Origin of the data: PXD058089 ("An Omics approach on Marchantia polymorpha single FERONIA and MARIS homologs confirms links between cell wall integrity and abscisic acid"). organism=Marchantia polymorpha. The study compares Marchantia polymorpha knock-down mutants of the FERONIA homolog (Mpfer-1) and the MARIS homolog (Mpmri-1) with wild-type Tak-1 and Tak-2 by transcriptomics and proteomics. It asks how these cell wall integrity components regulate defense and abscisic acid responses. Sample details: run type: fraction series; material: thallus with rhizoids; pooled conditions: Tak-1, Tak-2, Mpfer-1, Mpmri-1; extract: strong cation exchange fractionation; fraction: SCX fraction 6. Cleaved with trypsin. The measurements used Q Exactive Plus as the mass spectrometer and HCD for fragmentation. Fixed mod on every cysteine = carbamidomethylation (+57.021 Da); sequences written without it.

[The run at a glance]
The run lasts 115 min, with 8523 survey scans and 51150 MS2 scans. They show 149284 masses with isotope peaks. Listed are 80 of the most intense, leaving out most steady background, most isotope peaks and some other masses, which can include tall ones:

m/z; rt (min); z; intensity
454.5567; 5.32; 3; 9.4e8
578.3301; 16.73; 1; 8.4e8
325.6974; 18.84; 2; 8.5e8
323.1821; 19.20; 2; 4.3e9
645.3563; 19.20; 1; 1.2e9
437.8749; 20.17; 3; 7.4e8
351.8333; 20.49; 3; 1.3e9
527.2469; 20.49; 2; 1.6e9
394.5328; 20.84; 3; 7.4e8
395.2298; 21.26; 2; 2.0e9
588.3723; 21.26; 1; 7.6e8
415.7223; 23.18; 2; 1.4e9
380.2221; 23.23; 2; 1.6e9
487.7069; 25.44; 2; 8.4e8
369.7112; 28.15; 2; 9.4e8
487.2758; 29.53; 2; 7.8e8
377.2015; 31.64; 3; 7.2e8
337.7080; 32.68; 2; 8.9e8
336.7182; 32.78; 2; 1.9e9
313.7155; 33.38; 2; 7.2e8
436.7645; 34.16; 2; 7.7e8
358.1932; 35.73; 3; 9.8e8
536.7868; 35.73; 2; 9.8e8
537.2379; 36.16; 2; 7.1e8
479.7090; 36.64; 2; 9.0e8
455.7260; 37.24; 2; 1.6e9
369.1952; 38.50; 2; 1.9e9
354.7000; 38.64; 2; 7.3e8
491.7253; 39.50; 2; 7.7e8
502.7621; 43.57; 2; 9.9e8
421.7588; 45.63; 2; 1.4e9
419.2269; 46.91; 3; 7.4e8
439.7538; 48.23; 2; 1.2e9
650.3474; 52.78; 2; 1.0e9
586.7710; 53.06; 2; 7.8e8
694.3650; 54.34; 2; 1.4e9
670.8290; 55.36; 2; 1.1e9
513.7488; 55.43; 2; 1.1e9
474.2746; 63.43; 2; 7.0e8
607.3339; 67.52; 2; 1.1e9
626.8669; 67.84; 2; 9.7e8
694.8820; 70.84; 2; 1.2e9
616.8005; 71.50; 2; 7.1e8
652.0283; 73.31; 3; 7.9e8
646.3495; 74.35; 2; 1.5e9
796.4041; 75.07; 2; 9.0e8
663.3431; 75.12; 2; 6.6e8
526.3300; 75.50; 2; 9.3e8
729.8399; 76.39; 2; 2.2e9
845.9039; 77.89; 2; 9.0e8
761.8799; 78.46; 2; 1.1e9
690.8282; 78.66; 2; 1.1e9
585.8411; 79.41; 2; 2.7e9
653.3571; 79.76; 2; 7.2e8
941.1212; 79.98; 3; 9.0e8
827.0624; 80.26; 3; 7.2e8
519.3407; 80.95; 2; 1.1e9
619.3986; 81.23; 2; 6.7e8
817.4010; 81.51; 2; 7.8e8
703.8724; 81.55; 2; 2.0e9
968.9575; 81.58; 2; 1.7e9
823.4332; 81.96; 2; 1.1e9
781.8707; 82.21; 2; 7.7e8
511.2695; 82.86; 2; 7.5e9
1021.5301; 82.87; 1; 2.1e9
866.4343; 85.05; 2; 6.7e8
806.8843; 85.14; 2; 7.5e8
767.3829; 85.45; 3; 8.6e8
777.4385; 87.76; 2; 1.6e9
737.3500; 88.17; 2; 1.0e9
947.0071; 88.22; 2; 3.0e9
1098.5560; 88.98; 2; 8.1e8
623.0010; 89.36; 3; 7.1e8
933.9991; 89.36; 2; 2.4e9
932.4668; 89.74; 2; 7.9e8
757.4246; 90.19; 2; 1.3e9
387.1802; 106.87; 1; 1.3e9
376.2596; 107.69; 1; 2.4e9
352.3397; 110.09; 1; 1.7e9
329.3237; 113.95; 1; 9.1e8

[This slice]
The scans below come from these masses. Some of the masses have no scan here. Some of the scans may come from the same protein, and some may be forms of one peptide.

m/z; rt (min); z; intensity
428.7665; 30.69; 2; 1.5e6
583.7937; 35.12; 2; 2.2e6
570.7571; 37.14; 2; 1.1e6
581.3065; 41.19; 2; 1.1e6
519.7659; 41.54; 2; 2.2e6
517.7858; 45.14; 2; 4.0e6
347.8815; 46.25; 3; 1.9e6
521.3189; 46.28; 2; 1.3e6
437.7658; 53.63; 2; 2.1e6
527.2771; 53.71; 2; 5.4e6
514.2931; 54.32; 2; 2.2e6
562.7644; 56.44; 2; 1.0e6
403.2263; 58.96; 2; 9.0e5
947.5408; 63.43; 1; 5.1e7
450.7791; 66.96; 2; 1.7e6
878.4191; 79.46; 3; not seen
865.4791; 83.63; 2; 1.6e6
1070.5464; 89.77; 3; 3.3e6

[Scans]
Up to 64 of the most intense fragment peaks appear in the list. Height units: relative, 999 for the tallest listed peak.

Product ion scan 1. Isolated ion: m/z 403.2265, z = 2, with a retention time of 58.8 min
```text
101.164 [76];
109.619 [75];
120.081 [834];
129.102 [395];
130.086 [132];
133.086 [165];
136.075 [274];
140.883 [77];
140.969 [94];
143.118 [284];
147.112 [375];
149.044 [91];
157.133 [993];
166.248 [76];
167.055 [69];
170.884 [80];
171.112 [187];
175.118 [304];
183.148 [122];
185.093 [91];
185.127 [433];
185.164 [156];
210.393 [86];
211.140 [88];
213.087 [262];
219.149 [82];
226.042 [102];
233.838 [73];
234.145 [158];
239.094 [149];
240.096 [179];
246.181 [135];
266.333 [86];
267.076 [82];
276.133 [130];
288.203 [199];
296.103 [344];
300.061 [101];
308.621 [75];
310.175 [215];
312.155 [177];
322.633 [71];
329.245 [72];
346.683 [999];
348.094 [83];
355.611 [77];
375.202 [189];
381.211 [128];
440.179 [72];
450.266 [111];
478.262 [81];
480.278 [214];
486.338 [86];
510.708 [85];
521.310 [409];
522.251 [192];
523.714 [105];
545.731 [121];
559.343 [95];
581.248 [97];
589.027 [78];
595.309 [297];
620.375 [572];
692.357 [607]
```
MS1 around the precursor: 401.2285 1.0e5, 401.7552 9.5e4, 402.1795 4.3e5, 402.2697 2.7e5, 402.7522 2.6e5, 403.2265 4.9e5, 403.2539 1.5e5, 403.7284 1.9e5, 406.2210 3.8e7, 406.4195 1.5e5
Hits:
  LPDVFSK, 0.95
Source protein: HECT-type E3 ubiquitin transferase (AXG93_3911s1340, A0A176W4J0)
Assigned peaks:
m/z 147.11: y1
m/z 234.15: y2
m/z 381.21: y3
m/z 480.28: y4
m/z 595.31: y5
m/z 692.36: y6
m/z 346.68: y6^2+
m/z 129.10: y1-H2O
m/z 130.09: y1-NH3
m/z 183.15: a2
m/z 312.16: internal-PDV
m/z 120.08: imm F

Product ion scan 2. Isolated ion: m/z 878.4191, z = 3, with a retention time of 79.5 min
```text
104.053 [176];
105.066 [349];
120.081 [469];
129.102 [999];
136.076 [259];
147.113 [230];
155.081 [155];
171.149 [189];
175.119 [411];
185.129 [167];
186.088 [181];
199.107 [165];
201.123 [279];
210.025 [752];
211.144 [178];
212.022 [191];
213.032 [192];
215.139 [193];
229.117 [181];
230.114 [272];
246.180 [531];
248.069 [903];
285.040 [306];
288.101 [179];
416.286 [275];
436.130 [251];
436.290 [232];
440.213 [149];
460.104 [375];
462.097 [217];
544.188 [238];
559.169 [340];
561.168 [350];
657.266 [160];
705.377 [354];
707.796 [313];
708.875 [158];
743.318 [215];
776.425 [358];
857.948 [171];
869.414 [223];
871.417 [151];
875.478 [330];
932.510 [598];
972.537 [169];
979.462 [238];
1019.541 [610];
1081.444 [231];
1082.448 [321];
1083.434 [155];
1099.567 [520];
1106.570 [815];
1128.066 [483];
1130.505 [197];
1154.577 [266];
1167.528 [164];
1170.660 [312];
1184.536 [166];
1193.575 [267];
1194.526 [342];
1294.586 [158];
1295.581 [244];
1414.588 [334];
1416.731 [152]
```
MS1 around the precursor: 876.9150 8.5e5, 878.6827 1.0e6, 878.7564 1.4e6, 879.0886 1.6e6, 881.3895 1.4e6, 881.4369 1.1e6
Hits:
  SCMGPPLKPSEDDLSSGGLSSDGIKV, 0.99
Source protein: CCR4-NOT transcription complex subunit 1-like (AXG93_4421s1330, A0A176WFJ4)
Assigned peaks:
m/z 246.18: y2
m/z 416.29: y4
m/z 705.38: y7
m/z 875.48: y9
m/z 932.51: y10
m/z 1019.54: y11
m/z 1106.57: y12
m/z 1099.57: y22^2+
m/z 1128.07: y23^2+
m/z 1193.58: y24^2+
m/z 248.07: b2
m/z 436.13: b4
m/z 743.32: b7
m/z 871.42: b8
m/z 1184.54: b11
m/z 1414.59: b13
m/z 707.80: b13^2+
m/z 1194.53: b24^2+
m/z 1167.53: b11-NH3
m/z 436.29: internal-PPLK
m/z 544.19: internal-PSEDD
m/z 657.27: internal-PSEDDL
m/z 104.05: imm M

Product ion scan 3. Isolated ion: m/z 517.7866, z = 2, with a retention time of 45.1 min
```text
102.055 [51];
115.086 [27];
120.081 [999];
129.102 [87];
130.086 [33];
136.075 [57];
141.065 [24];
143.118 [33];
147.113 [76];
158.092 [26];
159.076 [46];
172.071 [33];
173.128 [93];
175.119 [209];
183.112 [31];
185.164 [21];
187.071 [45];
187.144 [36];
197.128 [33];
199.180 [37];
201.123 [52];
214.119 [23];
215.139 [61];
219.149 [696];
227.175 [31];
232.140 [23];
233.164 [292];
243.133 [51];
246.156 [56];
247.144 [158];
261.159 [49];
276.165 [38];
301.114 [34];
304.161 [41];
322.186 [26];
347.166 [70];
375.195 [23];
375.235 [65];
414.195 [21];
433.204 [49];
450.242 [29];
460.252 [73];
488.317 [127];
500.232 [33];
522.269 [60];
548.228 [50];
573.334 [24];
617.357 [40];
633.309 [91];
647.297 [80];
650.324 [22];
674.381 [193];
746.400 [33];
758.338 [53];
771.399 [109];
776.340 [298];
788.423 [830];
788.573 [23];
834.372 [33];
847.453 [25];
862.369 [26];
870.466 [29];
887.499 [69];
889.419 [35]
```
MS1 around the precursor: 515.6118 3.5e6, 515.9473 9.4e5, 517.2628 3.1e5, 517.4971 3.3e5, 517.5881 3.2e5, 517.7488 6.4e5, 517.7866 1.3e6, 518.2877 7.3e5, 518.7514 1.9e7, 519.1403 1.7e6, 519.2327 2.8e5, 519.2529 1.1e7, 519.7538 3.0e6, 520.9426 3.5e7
Hits:
  FVNGEIVTR, 0.99
Source protein: CCR4-NOT transcription complex subunit 1-like (AXG93_4421s1330, A0A176WFJ4)
Assigned peaks:
m/z 175.12: y1
m/z 276.17: y2
m/z 375.24: y3
m/z 488.32: y4
m/z 617.36: y5
m/z 674.38: y6
m/z 788.42: y7
m/z 887.50: y8
m/z 247.14: b2
m/z 158.09: y1-NH3
m/z 771.40: y7-NH3
m/z 870.47: y8-NH3
m/z 219.15: a2
m/z 159.08: internal-GE-CO
m/z 172.07: internal-NG
m/z 173.13: internal-VT-CO
m/z 183.11: internal-VT-H2O
m/z 187.07: internal-GE
m/z 201.12: internal-VT
m/z 214.12: internal-VN
m/z 215.14: internal-EI-CO
m/z 243.13: internal-EI
m/z 301.11: internal-NGE
m/z 414.20: internal-NGEI
m/z 102.06: imm E
m/z 120.08: imm F
Further peaks fit a co-eluting peptide: FIEVDEER [z=2] - b2 261.16, y2 304.16, y3 433.20, y4 548.23, y5 647.30, y6 776.34, y7 889.42

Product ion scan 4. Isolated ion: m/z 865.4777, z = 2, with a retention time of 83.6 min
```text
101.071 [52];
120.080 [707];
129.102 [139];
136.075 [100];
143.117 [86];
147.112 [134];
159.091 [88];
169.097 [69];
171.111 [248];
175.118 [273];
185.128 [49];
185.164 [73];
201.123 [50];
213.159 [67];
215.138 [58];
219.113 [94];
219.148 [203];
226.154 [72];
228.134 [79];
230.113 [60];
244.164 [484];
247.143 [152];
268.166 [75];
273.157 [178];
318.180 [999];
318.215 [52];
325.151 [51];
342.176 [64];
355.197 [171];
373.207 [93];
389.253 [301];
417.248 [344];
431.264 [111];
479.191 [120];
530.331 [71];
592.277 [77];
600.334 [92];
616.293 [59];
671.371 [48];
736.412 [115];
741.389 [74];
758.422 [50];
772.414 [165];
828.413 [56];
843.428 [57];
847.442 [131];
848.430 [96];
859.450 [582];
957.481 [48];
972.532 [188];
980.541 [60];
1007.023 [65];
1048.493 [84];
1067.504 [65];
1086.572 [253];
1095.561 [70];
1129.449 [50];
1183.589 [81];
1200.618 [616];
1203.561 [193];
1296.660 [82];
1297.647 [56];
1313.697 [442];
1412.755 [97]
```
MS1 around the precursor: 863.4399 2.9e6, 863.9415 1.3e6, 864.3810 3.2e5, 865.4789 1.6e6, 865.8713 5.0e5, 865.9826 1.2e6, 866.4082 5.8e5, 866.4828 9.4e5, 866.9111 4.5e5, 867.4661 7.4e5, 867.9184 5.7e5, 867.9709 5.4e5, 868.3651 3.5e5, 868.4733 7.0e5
Hits:
  VAFVINNISTANLEPK, 0.99
Source protein: CCR4-NOT transcription complex subunit 1-like (AXG93_4421s1330, A0A176WFJ4)
Assigned peaks:
m/z 147.11: y1
m/z 244.16: y2
m/z 373.21: y3
m/z 600.33: y5
m/z 671.37: y6
m/z 772.41: y7
m/z 859.45: y8
m/z 972.53: y9
m/z 1086.57: y10
m/z 1200.62: y11
m/z 1313.70: y12
m/z 1412.76: y13
m/z 171.11: b2
m/z 318.18: b3
m/z 417.25: b4
m/z 530.33: b5
m/z 758.42: b7
m/z 129.10: y1-H2O
m/z 226.15: y2-H2O
m/z 355.20: y3-H2O
m/z 1183.59: y11-NH3
m/z 1296.66: y12-NH3
m/z 741.39: b7-NH3
m/z 143.12: a2
m/z 389.25: a4
m/z 185.16: internal-VI-CO
m/z 201.12: internal-IS
m/z 213.16: internal-VI
m/z 219.11: internal-AF
m/z 219.15: internal-FV-CO
m/z 228.13: internal-IN
m/z 247.14: internal-FV
m/z 342.18: internal-INN
m/z 431.26: internal-AFVI
m/z 120.08: imm F

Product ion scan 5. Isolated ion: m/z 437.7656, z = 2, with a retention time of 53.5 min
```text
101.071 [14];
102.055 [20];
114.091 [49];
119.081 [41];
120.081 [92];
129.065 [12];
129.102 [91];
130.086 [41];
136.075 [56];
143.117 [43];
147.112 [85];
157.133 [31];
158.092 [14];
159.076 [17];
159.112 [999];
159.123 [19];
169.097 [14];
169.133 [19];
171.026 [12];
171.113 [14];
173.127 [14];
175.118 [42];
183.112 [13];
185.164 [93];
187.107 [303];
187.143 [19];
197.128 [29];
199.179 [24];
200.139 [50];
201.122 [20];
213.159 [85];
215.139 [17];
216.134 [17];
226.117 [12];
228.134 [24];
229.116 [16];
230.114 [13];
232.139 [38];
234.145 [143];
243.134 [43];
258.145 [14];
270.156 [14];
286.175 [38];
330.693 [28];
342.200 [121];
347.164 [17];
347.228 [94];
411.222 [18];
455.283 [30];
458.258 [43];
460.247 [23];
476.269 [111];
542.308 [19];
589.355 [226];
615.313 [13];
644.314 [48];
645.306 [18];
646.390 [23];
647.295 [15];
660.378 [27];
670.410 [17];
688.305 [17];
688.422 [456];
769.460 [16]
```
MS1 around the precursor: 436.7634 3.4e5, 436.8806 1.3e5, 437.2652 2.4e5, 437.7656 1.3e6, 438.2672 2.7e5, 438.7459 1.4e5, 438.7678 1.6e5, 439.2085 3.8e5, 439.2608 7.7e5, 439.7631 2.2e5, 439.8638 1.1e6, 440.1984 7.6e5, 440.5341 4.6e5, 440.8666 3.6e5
Hits:
  SVVLELSK, 0.99
Source protein: CCR4-NOT transcription complex subunit 1-like (AXG93_4421s1330, A0A176WFJ4)
Assigned peaks:
m/z 147.11: y1
m/z 234.15: y2
m/z 347.23: y3
m/z 476.27: y4
m/z 589.36: y5
m/z 688.42: y6
m/z 187.11: b2
m/z 286.18: b3
m/z 129.10: y1-H2O
m/z 130.09: y1-NH3
m/z 216.13: y2-H2O
m/z 458.26: y4-H2O
m/z 670.41: y6-H2O
m/z 169.10: b2-H2O
m/z 159.11: a2
m/z 173.13: internal-LS-CO
m/z 183.11: internal-LS-H2O
m/z 185.16: internal-VL-CO
m/z 201.12: internal-LS
m/z 213.16: internal-VL
m/z 215.14: internal-LE-CO
m/z 243.13: internal-LE
m/z 342.20: internal-VLE
m/z 455.28: internal-VLEL
m/z 102.06: imm E

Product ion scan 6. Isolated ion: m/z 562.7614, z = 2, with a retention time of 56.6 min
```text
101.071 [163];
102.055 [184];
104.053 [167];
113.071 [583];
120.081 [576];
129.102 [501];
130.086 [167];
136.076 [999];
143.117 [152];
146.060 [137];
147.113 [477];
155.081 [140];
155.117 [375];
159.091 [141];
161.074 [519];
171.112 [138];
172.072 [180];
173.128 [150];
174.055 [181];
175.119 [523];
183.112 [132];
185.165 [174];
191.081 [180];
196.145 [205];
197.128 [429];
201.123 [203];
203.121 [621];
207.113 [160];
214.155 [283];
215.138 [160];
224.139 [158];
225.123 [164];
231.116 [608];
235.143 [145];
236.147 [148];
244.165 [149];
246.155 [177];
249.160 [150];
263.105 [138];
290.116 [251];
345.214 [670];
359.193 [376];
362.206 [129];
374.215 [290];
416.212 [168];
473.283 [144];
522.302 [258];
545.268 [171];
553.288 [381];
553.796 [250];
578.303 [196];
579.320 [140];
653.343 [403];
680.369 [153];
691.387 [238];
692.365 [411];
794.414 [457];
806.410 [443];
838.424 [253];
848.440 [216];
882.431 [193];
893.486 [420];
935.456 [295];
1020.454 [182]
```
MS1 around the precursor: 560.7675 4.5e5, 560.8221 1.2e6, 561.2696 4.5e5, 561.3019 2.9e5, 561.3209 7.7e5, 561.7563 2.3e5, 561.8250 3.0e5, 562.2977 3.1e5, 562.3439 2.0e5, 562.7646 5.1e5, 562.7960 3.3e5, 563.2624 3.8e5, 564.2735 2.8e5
Hits:
  NGDGQMSFLR, 0.90
Source protein: CCR4-NOT transcription complex subunit 1-like (AXG93_4421s1330, A0A176WFJ4)
Assigned peaks:
m/z 175.12: y1
m/z 522.30: y4
m/z 653.34: y5
m/z 838.42: y7
m/z 172.07: b2
m/z 101.07: imm Q
m/z 104.05: imm M
m/z 120.08: imm F

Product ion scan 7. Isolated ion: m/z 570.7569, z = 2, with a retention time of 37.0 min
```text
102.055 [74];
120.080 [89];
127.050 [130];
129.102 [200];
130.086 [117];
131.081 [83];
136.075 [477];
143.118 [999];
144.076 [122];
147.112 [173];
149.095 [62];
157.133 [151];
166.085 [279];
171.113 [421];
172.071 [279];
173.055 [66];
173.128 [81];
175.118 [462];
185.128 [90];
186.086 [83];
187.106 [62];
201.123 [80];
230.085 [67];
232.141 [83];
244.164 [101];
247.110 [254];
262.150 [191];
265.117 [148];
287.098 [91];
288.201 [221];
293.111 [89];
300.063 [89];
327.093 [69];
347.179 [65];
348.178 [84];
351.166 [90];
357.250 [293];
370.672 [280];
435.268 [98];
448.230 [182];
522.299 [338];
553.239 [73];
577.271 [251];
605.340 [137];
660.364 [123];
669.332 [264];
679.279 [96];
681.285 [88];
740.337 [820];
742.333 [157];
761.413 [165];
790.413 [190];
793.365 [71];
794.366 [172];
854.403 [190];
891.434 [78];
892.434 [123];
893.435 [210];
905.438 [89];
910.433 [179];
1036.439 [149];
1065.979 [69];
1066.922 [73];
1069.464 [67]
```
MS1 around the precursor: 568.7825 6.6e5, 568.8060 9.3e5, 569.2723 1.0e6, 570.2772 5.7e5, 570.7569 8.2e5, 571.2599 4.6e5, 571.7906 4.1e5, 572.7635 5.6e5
Relative to scan 6, the neutral mass is about 15.99 Da heavier. The peaks in common include that scan's b2, y1 and y4. Moved by the same mass: scan 6's y5 to 669.33, y7 to 854.40.
Hits:
  NGDGQM[Oxidation]SFLR, 0.99
Source protein: CCR4-NOT transcription complex subunit 1-like (AXG93_4421s1330, A0A176WFJ4)
Assigned peaks:
m/z 175.12: y1
m/z 288.20: y2
m/z 435.27: y3
m/z 522.30: y4
m/z 669.33: y5
m/z 854.40: y7
m/z 172.07: b2
m/z 287.10: b3
m/z 605.34: y5-CH4SO
m/z 790.41: y7-CH4SO
m/z 905.44: y8-CH4SO
m/z 327.09: b4-NH3
m/z 144.08: a2
m/z 120.08: imm F

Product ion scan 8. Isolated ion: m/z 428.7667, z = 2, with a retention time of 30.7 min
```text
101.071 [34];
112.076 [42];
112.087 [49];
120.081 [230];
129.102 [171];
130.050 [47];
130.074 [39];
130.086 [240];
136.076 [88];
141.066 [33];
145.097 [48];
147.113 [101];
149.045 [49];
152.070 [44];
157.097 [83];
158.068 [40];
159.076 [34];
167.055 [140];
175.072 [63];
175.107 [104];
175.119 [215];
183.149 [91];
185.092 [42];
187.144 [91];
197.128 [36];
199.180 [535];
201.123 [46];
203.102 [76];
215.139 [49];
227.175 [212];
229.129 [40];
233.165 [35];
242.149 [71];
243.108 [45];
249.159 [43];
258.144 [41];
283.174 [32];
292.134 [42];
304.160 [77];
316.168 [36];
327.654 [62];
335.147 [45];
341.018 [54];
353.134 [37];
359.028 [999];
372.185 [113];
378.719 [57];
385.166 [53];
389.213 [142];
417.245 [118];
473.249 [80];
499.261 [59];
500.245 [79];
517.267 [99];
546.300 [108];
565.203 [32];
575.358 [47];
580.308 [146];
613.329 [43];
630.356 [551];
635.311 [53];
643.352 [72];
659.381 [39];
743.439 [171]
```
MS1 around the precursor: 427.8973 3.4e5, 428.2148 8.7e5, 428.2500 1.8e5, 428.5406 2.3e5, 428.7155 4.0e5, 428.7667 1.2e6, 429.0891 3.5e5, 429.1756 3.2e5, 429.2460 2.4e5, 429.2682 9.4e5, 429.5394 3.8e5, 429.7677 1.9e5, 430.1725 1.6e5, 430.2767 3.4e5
Hits:
  LLLQNQK, 0.90
Source protein: CCR4-NOT transcription complex subunit 1-like (AXG93_4421s1330, A0A176WFJ4)
Assigned peaks:
m/z 147.11: y1
m/z 389.21: y3
m/z 517.27: y4
m/z 630.36: y5
m/z 743.44: y6
m/z 227.18: b2
m/z 129.10: y1-H2O
m/z 130.09: y1-NH3
m/z 258.14: y2-NH3
m/z 372.19: y3-NH3
m/z 499.26: y4-H2O
m/z 500.25: y4-NH3
m/z 613.33: y5-NH3
m/z 199.18: a2
m/z 101.07: imm Q

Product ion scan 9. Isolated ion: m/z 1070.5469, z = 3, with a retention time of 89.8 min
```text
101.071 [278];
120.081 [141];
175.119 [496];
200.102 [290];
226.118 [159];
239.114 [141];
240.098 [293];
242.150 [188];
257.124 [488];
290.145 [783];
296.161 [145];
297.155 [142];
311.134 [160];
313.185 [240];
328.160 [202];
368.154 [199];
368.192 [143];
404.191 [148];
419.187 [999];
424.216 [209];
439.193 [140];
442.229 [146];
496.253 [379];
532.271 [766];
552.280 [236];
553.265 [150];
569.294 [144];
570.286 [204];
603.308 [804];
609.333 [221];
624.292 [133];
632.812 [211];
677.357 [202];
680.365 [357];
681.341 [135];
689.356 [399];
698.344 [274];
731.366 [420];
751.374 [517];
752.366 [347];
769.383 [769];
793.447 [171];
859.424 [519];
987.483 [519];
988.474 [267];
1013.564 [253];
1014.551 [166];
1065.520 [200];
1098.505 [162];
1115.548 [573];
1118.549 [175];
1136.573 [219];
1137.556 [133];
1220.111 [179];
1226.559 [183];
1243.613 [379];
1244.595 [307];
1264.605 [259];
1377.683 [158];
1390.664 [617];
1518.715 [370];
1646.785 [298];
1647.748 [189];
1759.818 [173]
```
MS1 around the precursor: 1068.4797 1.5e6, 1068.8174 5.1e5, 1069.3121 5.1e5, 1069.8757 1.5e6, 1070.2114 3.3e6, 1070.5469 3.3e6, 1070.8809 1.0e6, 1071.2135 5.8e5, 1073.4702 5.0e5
Hits:
  ELAQQQAPQAAQLALQQFQQQQQALEDR as its M+2 isotope, 0.99
Source protein: CCR4-NOT transcription complex subunit 1-like (AXG93_4421s1330, A0A176WFJ4)
Assigned peaks:
m/z 175.12: y1
m/z 290.15: y2
m/z 419.19: y3
m/z 532.27: y4
m/z 603.31: y5
m/z 731.37: y6
m/z 859.42: y7
m/z 987.48: y8
m/z 1115.55: y9
m/z 1390.66: y11
m/z 1518.72: y12
m/z 1646.79: y13
m/z 1220.11: y21^2+
m/z 442.23: b4
m/z 570.29: b5
m/z 698.34: b6
m/z 769.38: b7
m/z 1065.52: b10
m/z 1136.57: b11
m/z 1098.51: y9-NH3
m/z 296.16: b3-H2O
m/z 424.22: b4-H2O
m/z 552.28: b5-H2O
m/z 553.27: b5-NH3
m/z 751.37: b7-H2O
m/z 1118.55: b11-H2O
m/z 200.10: internal-AQ
m/z 226.12: internal-PQ
m/z 242.15: internal-QL
m/z 257.12: internal-QQ
m/z 297.16: internal-QAP
m/z 313.19: internal-LAQ
m/z 328.16: internal-AQQ
m/z 368.19: internal-APQA
m/z 404.19: internal-QQF
m/z 496.25: internal-PQAAQ
m/z 609.33: internal-PQAAQL
m/z 101.07: imm Q
m/z 120.08: imm F

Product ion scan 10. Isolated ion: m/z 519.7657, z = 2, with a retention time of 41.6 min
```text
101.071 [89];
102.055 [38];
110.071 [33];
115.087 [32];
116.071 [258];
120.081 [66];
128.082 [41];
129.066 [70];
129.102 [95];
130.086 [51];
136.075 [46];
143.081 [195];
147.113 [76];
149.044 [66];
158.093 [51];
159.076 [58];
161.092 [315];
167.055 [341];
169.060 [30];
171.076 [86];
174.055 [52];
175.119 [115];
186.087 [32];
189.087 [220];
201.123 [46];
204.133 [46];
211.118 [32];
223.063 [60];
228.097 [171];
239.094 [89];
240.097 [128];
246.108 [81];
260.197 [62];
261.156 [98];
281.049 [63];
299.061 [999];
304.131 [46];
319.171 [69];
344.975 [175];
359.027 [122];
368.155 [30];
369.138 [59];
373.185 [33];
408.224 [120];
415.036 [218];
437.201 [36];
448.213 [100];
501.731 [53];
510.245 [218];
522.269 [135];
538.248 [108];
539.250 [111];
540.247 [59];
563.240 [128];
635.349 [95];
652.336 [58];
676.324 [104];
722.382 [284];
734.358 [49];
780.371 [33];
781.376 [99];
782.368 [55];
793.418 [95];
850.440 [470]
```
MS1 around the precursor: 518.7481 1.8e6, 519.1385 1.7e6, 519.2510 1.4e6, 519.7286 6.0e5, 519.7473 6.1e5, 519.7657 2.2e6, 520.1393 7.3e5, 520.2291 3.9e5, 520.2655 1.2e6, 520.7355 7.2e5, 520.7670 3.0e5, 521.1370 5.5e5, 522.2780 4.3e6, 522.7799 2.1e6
Hits:
  STGASLNFGGK, 0.99
Source protein: CCR4-NOT transcription complex subunit 1-like (AXG93_4421s1330, A0A176WFJ4)
Assigned peaks:
m/z 147.11: y1
m/z 204.13: y2
m/z 261.16: y3
m/z 408.22: y4
m/z 522.27: y5
m/z 635.35: y6
m/z 722.38: y7
m/z 793.42: y8
m/z 850.44: y9
m/z 189.09: b2
m/z 246.11: b3
m/z 129.10: y1-H2O
m/z 130.09: y1-NH3
m/z 171.08: b2-H2O
m/z 228.10: b3-H2O
m/z 161.09: a2
m/z 120.08: imm F

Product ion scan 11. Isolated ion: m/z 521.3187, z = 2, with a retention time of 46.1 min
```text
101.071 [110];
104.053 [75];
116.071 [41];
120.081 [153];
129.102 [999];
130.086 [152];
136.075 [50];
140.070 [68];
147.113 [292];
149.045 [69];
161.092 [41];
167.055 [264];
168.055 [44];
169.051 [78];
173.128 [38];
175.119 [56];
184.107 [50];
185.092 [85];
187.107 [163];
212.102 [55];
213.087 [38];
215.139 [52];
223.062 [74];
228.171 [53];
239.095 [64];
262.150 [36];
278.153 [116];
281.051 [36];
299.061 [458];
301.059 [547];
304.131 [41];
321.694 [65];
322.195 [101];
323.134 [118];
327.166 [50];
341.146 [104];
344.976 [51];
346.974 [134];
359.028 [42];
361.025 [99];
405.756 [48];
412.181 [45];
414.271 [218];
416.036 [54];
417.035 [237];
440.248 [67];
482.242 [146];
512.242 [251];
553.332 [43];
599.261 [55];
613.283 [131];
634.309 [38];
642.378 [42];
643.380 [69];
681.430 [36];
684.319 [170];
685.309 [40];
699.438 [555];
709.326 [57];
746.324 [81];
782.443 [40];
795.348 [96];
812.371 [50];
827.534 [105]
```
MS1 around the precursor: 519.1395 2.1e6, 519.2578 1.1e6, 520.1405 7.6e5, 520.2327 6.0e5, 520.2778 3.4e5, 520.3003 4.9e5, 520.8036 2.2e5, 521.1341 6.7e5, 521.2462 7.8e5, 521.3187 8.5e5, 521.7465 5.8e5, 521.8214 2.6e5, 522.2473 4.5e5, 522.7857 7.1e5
Hits:
  DVKPTQLLK, 0.99
Source protein: CCR4-NOT transcription complex subunit 1-like (AXG93_4421s1330, A0A176WFJ4)
Assigned peaks:
m/z 147.11: y1
m/z 699.44: y6
m/z 827.53: y7
m/z 414.27: y7^2+
m/z 440.25: b4
m/z 782.44: b7
m/z 129.10: y1-H2O
m/z 130.09: y1-NH3
m/z 681.43: y6-H2O
m/z 405.76: y7-NH3^2+
m/z 262.15: b5-H2O^2+
m/z 187.11: a2
m/z 327.17: internal-PTQ
m/z 553.33: internal-PTQLL
m/z 101.07: imm Q

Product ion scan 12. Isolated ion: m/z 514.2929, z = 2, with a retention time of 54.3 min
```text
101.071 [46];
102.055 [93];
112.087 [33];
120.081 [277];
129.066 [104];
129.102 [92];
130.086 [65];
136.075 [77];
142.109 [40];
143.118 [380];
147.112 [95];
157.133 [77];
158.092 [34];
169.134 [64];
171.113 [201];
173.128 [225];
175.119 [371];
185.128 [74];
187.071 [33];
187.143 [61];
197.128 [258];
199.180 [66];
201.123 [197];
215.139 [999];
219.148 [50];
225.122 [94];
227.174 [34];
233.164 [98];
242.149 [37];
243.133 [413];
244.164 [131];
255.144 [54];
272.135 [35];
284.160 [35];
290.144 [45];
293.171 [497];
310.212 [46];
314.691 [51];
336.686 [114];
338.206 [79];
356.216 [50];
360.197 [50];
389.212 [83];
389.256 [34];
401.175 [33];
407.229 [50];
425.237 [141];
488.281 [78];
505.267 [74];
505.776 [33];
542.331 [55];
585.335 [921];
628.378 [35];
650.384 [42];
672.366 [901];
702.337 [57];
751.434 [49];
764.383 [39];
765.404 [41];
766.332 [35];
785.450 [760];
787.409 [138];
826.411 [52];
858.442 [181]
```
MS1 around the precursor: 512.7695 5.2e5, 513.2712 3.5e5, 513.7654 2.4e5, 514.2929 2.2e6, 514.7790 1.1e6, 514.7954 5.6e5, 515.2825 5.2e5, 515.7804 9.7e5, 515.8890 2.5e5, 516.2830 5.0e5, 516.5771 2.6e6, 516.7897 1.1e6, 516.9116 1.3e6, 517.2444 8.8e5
Hits:
  EIISPVVDR, 0.99
Source protein: CCR4-NOT transcription complex subunit 1-like (AXG93_4421s1330, A0A176WFJ4)
Assigned peaks:
m/z 175.12: y1
m/z 290.14: y2
m/z 389.21: y3
m/z 488.28: y4
m/z 585.34: y5
m/z 293.17: y5^2+
m/z 672.37: y6
m/z 336.69: y6^2+
m/z 785.45: y7
m/z 243.13: b2
m/z 356.22: b3
m/z 158.09: y1-NH3
m/z 272.14: y2-H2O
m/z 225.12: b2-H2O
m/z 338.21: b3-H2O
m/z 425.24: b4-H2O
m/z 102.06: a1
m/z 215.14: a2
m/z 505.78: precursor-NH3^2+
m/z 169.13: internal-PV-CO
m/z 173.13: internal-IS-CO
m/z 197.13: internal-PV
m/z 199.18: internal-II-CO
m/z 201.12: internal-IS
m/z 227.17: internal-II
m/z 284.16: internal-SPV
m/z 112.09: imm R-NH3
Further peaks fit a co-eluting peptide: GIAGGMGAGLPK [z=2] - y1 147.11, b2 171.11, b3 242.15, y2 244.16, y6 542.33, y9 787.41, y10 858.44

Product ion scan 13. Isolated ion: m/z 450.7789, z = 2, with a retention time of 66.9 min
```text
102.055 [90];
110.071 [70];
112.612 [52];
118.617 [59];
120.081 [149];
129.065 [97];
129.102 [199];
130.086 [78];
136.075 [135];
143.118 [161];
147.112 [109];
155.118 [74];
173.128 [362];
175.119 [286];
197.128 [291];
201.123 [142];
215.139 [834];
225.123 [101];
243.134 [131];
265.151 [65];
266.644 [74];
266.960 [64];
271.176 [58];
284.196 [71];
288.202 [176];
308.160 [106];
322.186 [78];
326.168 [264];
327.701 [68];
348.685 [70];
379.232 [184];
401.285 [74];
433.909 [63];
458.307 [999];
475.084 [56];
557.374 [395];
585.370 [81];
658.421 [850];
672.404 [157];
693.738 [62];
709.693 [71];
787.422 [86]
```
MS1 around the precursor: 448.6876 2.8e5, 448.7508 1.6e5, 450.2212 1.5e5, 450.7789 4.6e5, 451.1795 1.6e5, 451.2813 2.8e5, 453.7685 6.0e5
Hits:
  EITVGLIR, 0.99
Source protein: CCR4-NOT transcription complex subunit 1-like (AXG93_4421s1330, A0A176WFJ4)
Assigned peaks:
m/z 175.12: y1
m/z 288.20: y2
m/z 401.29: y3
m/z 458.31: y4
m/z 557.37: y5
m/z 658.42: y6
m/z 243.13: b2
m/z 271.18: y2-NH3
m/z 225.12: b2-H2O
m/z 326.17: b3-H2O
m/z 102.06: a1
m/z 215.14: a2
m/z 173.13: internal-TV-CO
m/z 201.12: internal-TV
m/z 284.20: internal-GLI

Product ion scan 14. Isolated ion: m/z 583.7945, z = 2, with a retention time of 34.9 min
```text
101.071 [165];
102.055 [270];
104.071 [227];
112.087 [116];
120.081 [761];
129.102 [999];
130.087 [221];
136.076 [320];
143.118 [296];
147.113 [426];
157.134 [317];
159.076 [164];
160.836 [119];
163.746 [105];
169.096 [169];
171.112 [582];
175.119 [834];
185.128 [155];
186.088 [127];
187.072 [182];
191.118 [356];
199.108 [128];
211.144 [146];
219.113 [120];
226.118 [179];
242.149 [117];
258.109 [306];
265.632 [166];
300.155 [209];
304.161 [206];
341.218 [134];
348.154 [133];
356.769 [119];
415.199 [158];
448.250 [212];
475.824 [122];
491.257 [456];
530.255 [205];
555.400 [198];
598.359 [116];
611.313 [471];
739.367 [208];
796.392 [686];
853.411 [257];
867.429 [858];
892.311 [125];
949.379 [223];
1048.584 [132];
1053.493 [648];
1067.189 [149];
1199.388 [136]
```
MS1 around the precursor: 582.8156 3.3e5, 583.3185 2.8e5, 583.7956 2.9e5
Hits:
  LGEAGQYSSVR, 0.99
Source protein: CCR4-NOT transcription complex subunit 1-like (AXG93_4421s1330, A0A176WFJ4)
Assigned peaks:
m/z 175.12: y1
m/z 448.25: y4
m/z 611.31: y5
m/z 739.37: y6
m/z 796.39: y7
m/z 867.43: y8
m/z 1053.49: y10
m/z 171.11: b2
m/z 300.16: b3
m/z 143.12: a2
m/z 258.11: internal-GEA
m/z 101.07: imm Q
m/z 102.06: imm E
m/z 112.09: imm R-NH3
m/z 136.08: imm Y

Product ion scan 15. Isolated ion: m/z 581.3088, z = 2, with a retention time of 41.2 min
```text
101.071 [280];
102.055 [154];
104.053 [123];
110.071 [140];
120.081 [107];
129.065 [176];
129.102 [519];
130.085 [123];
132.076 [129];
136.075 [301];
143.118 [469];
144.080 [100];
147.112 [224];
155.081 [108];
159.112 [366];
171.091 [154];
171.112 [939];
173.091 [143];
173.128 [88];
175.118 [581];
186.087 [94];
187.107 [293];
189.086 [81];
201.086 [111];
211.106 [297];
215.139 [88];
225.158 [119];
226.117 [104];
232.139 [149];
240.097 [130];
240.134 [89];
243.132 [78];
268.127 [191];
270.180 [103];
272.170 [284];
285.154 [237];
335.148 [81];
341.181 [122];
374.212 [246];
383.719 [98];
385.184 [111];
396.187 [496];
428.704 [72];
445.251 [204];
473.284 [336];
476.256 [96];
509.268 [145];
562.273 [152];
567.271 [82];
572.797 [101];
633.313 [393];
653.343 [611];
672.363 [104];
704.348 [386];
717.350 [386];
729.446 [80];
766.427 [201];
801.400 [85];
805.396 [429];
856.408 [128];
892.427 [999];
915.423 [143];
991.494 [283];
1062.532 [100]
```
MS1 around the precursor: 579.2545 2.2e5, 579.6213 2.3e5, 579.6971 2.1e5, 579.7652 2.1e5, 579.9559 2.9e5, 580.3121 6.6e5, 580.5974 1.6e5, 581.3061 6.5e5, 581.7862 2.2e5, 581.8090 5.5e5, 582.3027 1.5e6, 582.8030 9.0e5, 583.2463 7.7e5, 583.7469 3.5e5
Hits:
  VAVSTAANICR, 0.99
Source protein: HECT-type E3 ubiquitin transferase (AXG93_3911s1340, A0A176W4J0)
Assigned peaks:
m/z 175.12: y1
m/z 335.15: y2
m/z 562.27: y4
m/z 633.31: y5
m/z 704.35: y6
m/z 805.40: y7
m/z 892.43: y8
m/z 991.49: y9
m/z 1062.53: y10
m/z 171.11: b2
m/z 270.18: b3
m/z 143.12: a2

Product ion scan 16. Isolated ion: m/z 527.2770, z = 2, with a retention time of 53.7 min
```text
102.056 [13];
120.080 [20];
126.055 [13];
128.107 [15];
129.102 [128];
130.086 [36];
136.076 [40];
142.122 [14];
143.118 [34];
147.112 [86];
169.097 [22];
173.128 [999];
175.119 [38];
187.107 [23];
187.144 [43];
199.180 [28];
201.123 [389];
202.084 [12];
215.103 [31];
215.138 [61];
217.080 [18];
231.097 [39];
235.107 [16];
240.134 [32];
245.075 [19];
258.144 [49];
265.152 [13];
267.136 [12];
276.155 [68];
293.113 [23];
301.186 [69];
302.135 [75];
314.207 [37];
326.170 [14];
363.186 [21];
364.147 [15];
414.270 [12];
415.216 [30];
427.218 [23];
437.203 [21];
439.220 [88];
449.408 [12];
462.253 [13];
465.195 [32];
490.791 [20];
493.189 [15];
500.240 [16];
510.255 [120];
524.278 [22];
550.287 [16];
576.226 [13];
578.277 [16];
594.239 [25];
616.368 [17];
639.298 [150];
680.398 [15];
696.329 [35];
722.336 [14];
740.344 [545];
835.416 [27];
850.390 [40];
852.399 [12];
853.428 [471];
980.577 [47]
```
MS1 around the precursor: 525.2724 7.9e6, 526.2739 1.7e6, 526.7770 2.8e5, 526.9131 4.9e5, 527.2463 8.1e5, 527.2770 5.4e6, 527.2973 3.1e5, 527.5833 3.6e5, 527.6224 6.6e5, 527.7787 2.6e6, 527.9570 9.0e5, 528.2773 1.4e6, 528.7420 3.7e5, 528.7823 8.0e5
Hits:
  SLITEAYEK, 0.99
Source protein: CCR4-NOT transcription complex subunit 1-like (AXG93_4421s1330, A0A176WFJ4)
Assigned peaks:
m/z 147.11: y1
m/z 276.16: y2
m/z 439.22: y3
m/z 510.26: y4
m/z 639.30: y5
m/z 740.34: y6
m/z 853.43: y7
m/z 427.22: y7^2+
m/z 201.12: b2
m/z 314.21: b3
m/z 129.10: y1-H2O
m/z 130.09: y1-NH3
m/z 258.14: y2-H2O
m/z 722.34: y6-H2O
m/z 835.42: y7-H2O
m/z 173.13: a2
m/z 187.14: internal-IT-CO
m/z 215.14: internal-IT
m/z 231.10: internal-TE
m/z 235.11: internal-AY
m/z 293.11: internal-YE
m/z 302.14: internal-TEA
m/z 364.15: internal-EAY
m/z 415.22: internal-ITEA
m/z 465.20: internal-TEAY
m/z 493.19: internal-EAYE
m/z 102.06: imm E
m/z 136.08: imm Y

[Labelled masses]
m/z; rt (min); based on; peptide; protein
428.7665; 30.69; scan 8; LLLQNQK; CCR4-NOT transcription complex subunit 1-like (A0A176WFJ4)
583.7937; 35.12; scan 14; LGEAGQYSSVR; CCR4-NOT transcription complex subunit 1-like (A0A176WFJ4)
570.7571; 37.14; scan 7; NGDGQM[Oxidation]SFLR; CCR4-NOT transcription complex subunit 1-like (A0A176WFJ4)
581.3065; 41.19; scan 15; VAVSTAANICR; HECT-type E3 ubiquitin transferase (A0A176W4J0)
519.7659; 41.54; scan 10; STGASLNFGGK; CCR4-NOT transcription complex subunit 1-like (A0A176WFJ4)
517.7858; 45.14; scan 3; FVNGEIVTR; CCR4-NOT transcription complex subunit 1-like (A0A176WFJ4)
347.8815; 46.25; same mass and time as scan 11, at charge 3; DVKPTQLLK; CCR4-NOT transcription complex subunit 1-like (A0A176WFJ4)
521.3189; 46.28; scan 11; DVKPTQLLK; CCR4-NOT transcription complex subunit 1-like (A0A176WFJ4)
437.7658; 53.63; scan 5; SVVLELSK; CCR4-NOT transcription complex subunit 1-like (A0A176WFJ4)
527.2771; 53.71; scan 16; SLITEAYEK; CCR4-NOT transcription complex subunit 1-like (A0A176WFJ4)
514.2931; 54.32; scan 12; EIISPVVDR; CCR4-NOT transcription complex subunit 1-like (A0A176WFJ4)
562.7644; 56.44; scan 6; NGDGQMSFLR; CCR4-NOT transcription complex subunit 1-like (A0A176WFJ4)
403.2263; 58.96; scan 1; LPDVFSK; HECT-type E3 ubiquitin transferase (A0A176W4J0)
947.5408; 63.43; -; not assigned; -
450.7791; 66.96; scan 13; EITVGLIR; CCR4-NOT transcription complex subunit 1-like (A0A176WFJ4)
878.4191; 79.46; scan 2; SCMGPPLKPSEDDLSSGGLSSDGIKV; CCR4-NOT transcription complex subunit 1-like (A0A176WFJ4)
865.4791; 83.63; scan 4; VAFVINNISTANLEPK; CCR4-NOT transcription complex subunit 1-like (A0A176WFJ4)
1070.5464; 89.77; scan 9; ELAQQQAPQAAQLALQQFQQQQQALEDR as its M+2 isotope; CCR4-NOT transcription complex subunit 1-like (A0A176WFJ4)

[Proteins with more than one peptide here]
- Scans 1 and 15: 2 peptides of HECT-type E3 ubiquitin transferase (AXG93_3911s1340, A0A176W4J0). These scans cover residues 339-349 and 648-654 of its 1980 residues.
- Scans 2, 3, 4, 5, 6, 7, 8, 9, 10, 11, 12, 13, 14 and 16: 13 peptides of CCR4-NOT transcription complex subunit 1-like (AXG93_4421s1330, A0A176WFJ4). These scans cover residues 26-33, 376-385, 436-446, 501-509, 910-937, 940-950, 1044-1059, 1164-1172, 1239-1247, 1381-1389, 1821-1828, 2157-2163 and 2473-2498 of its 2498 residues.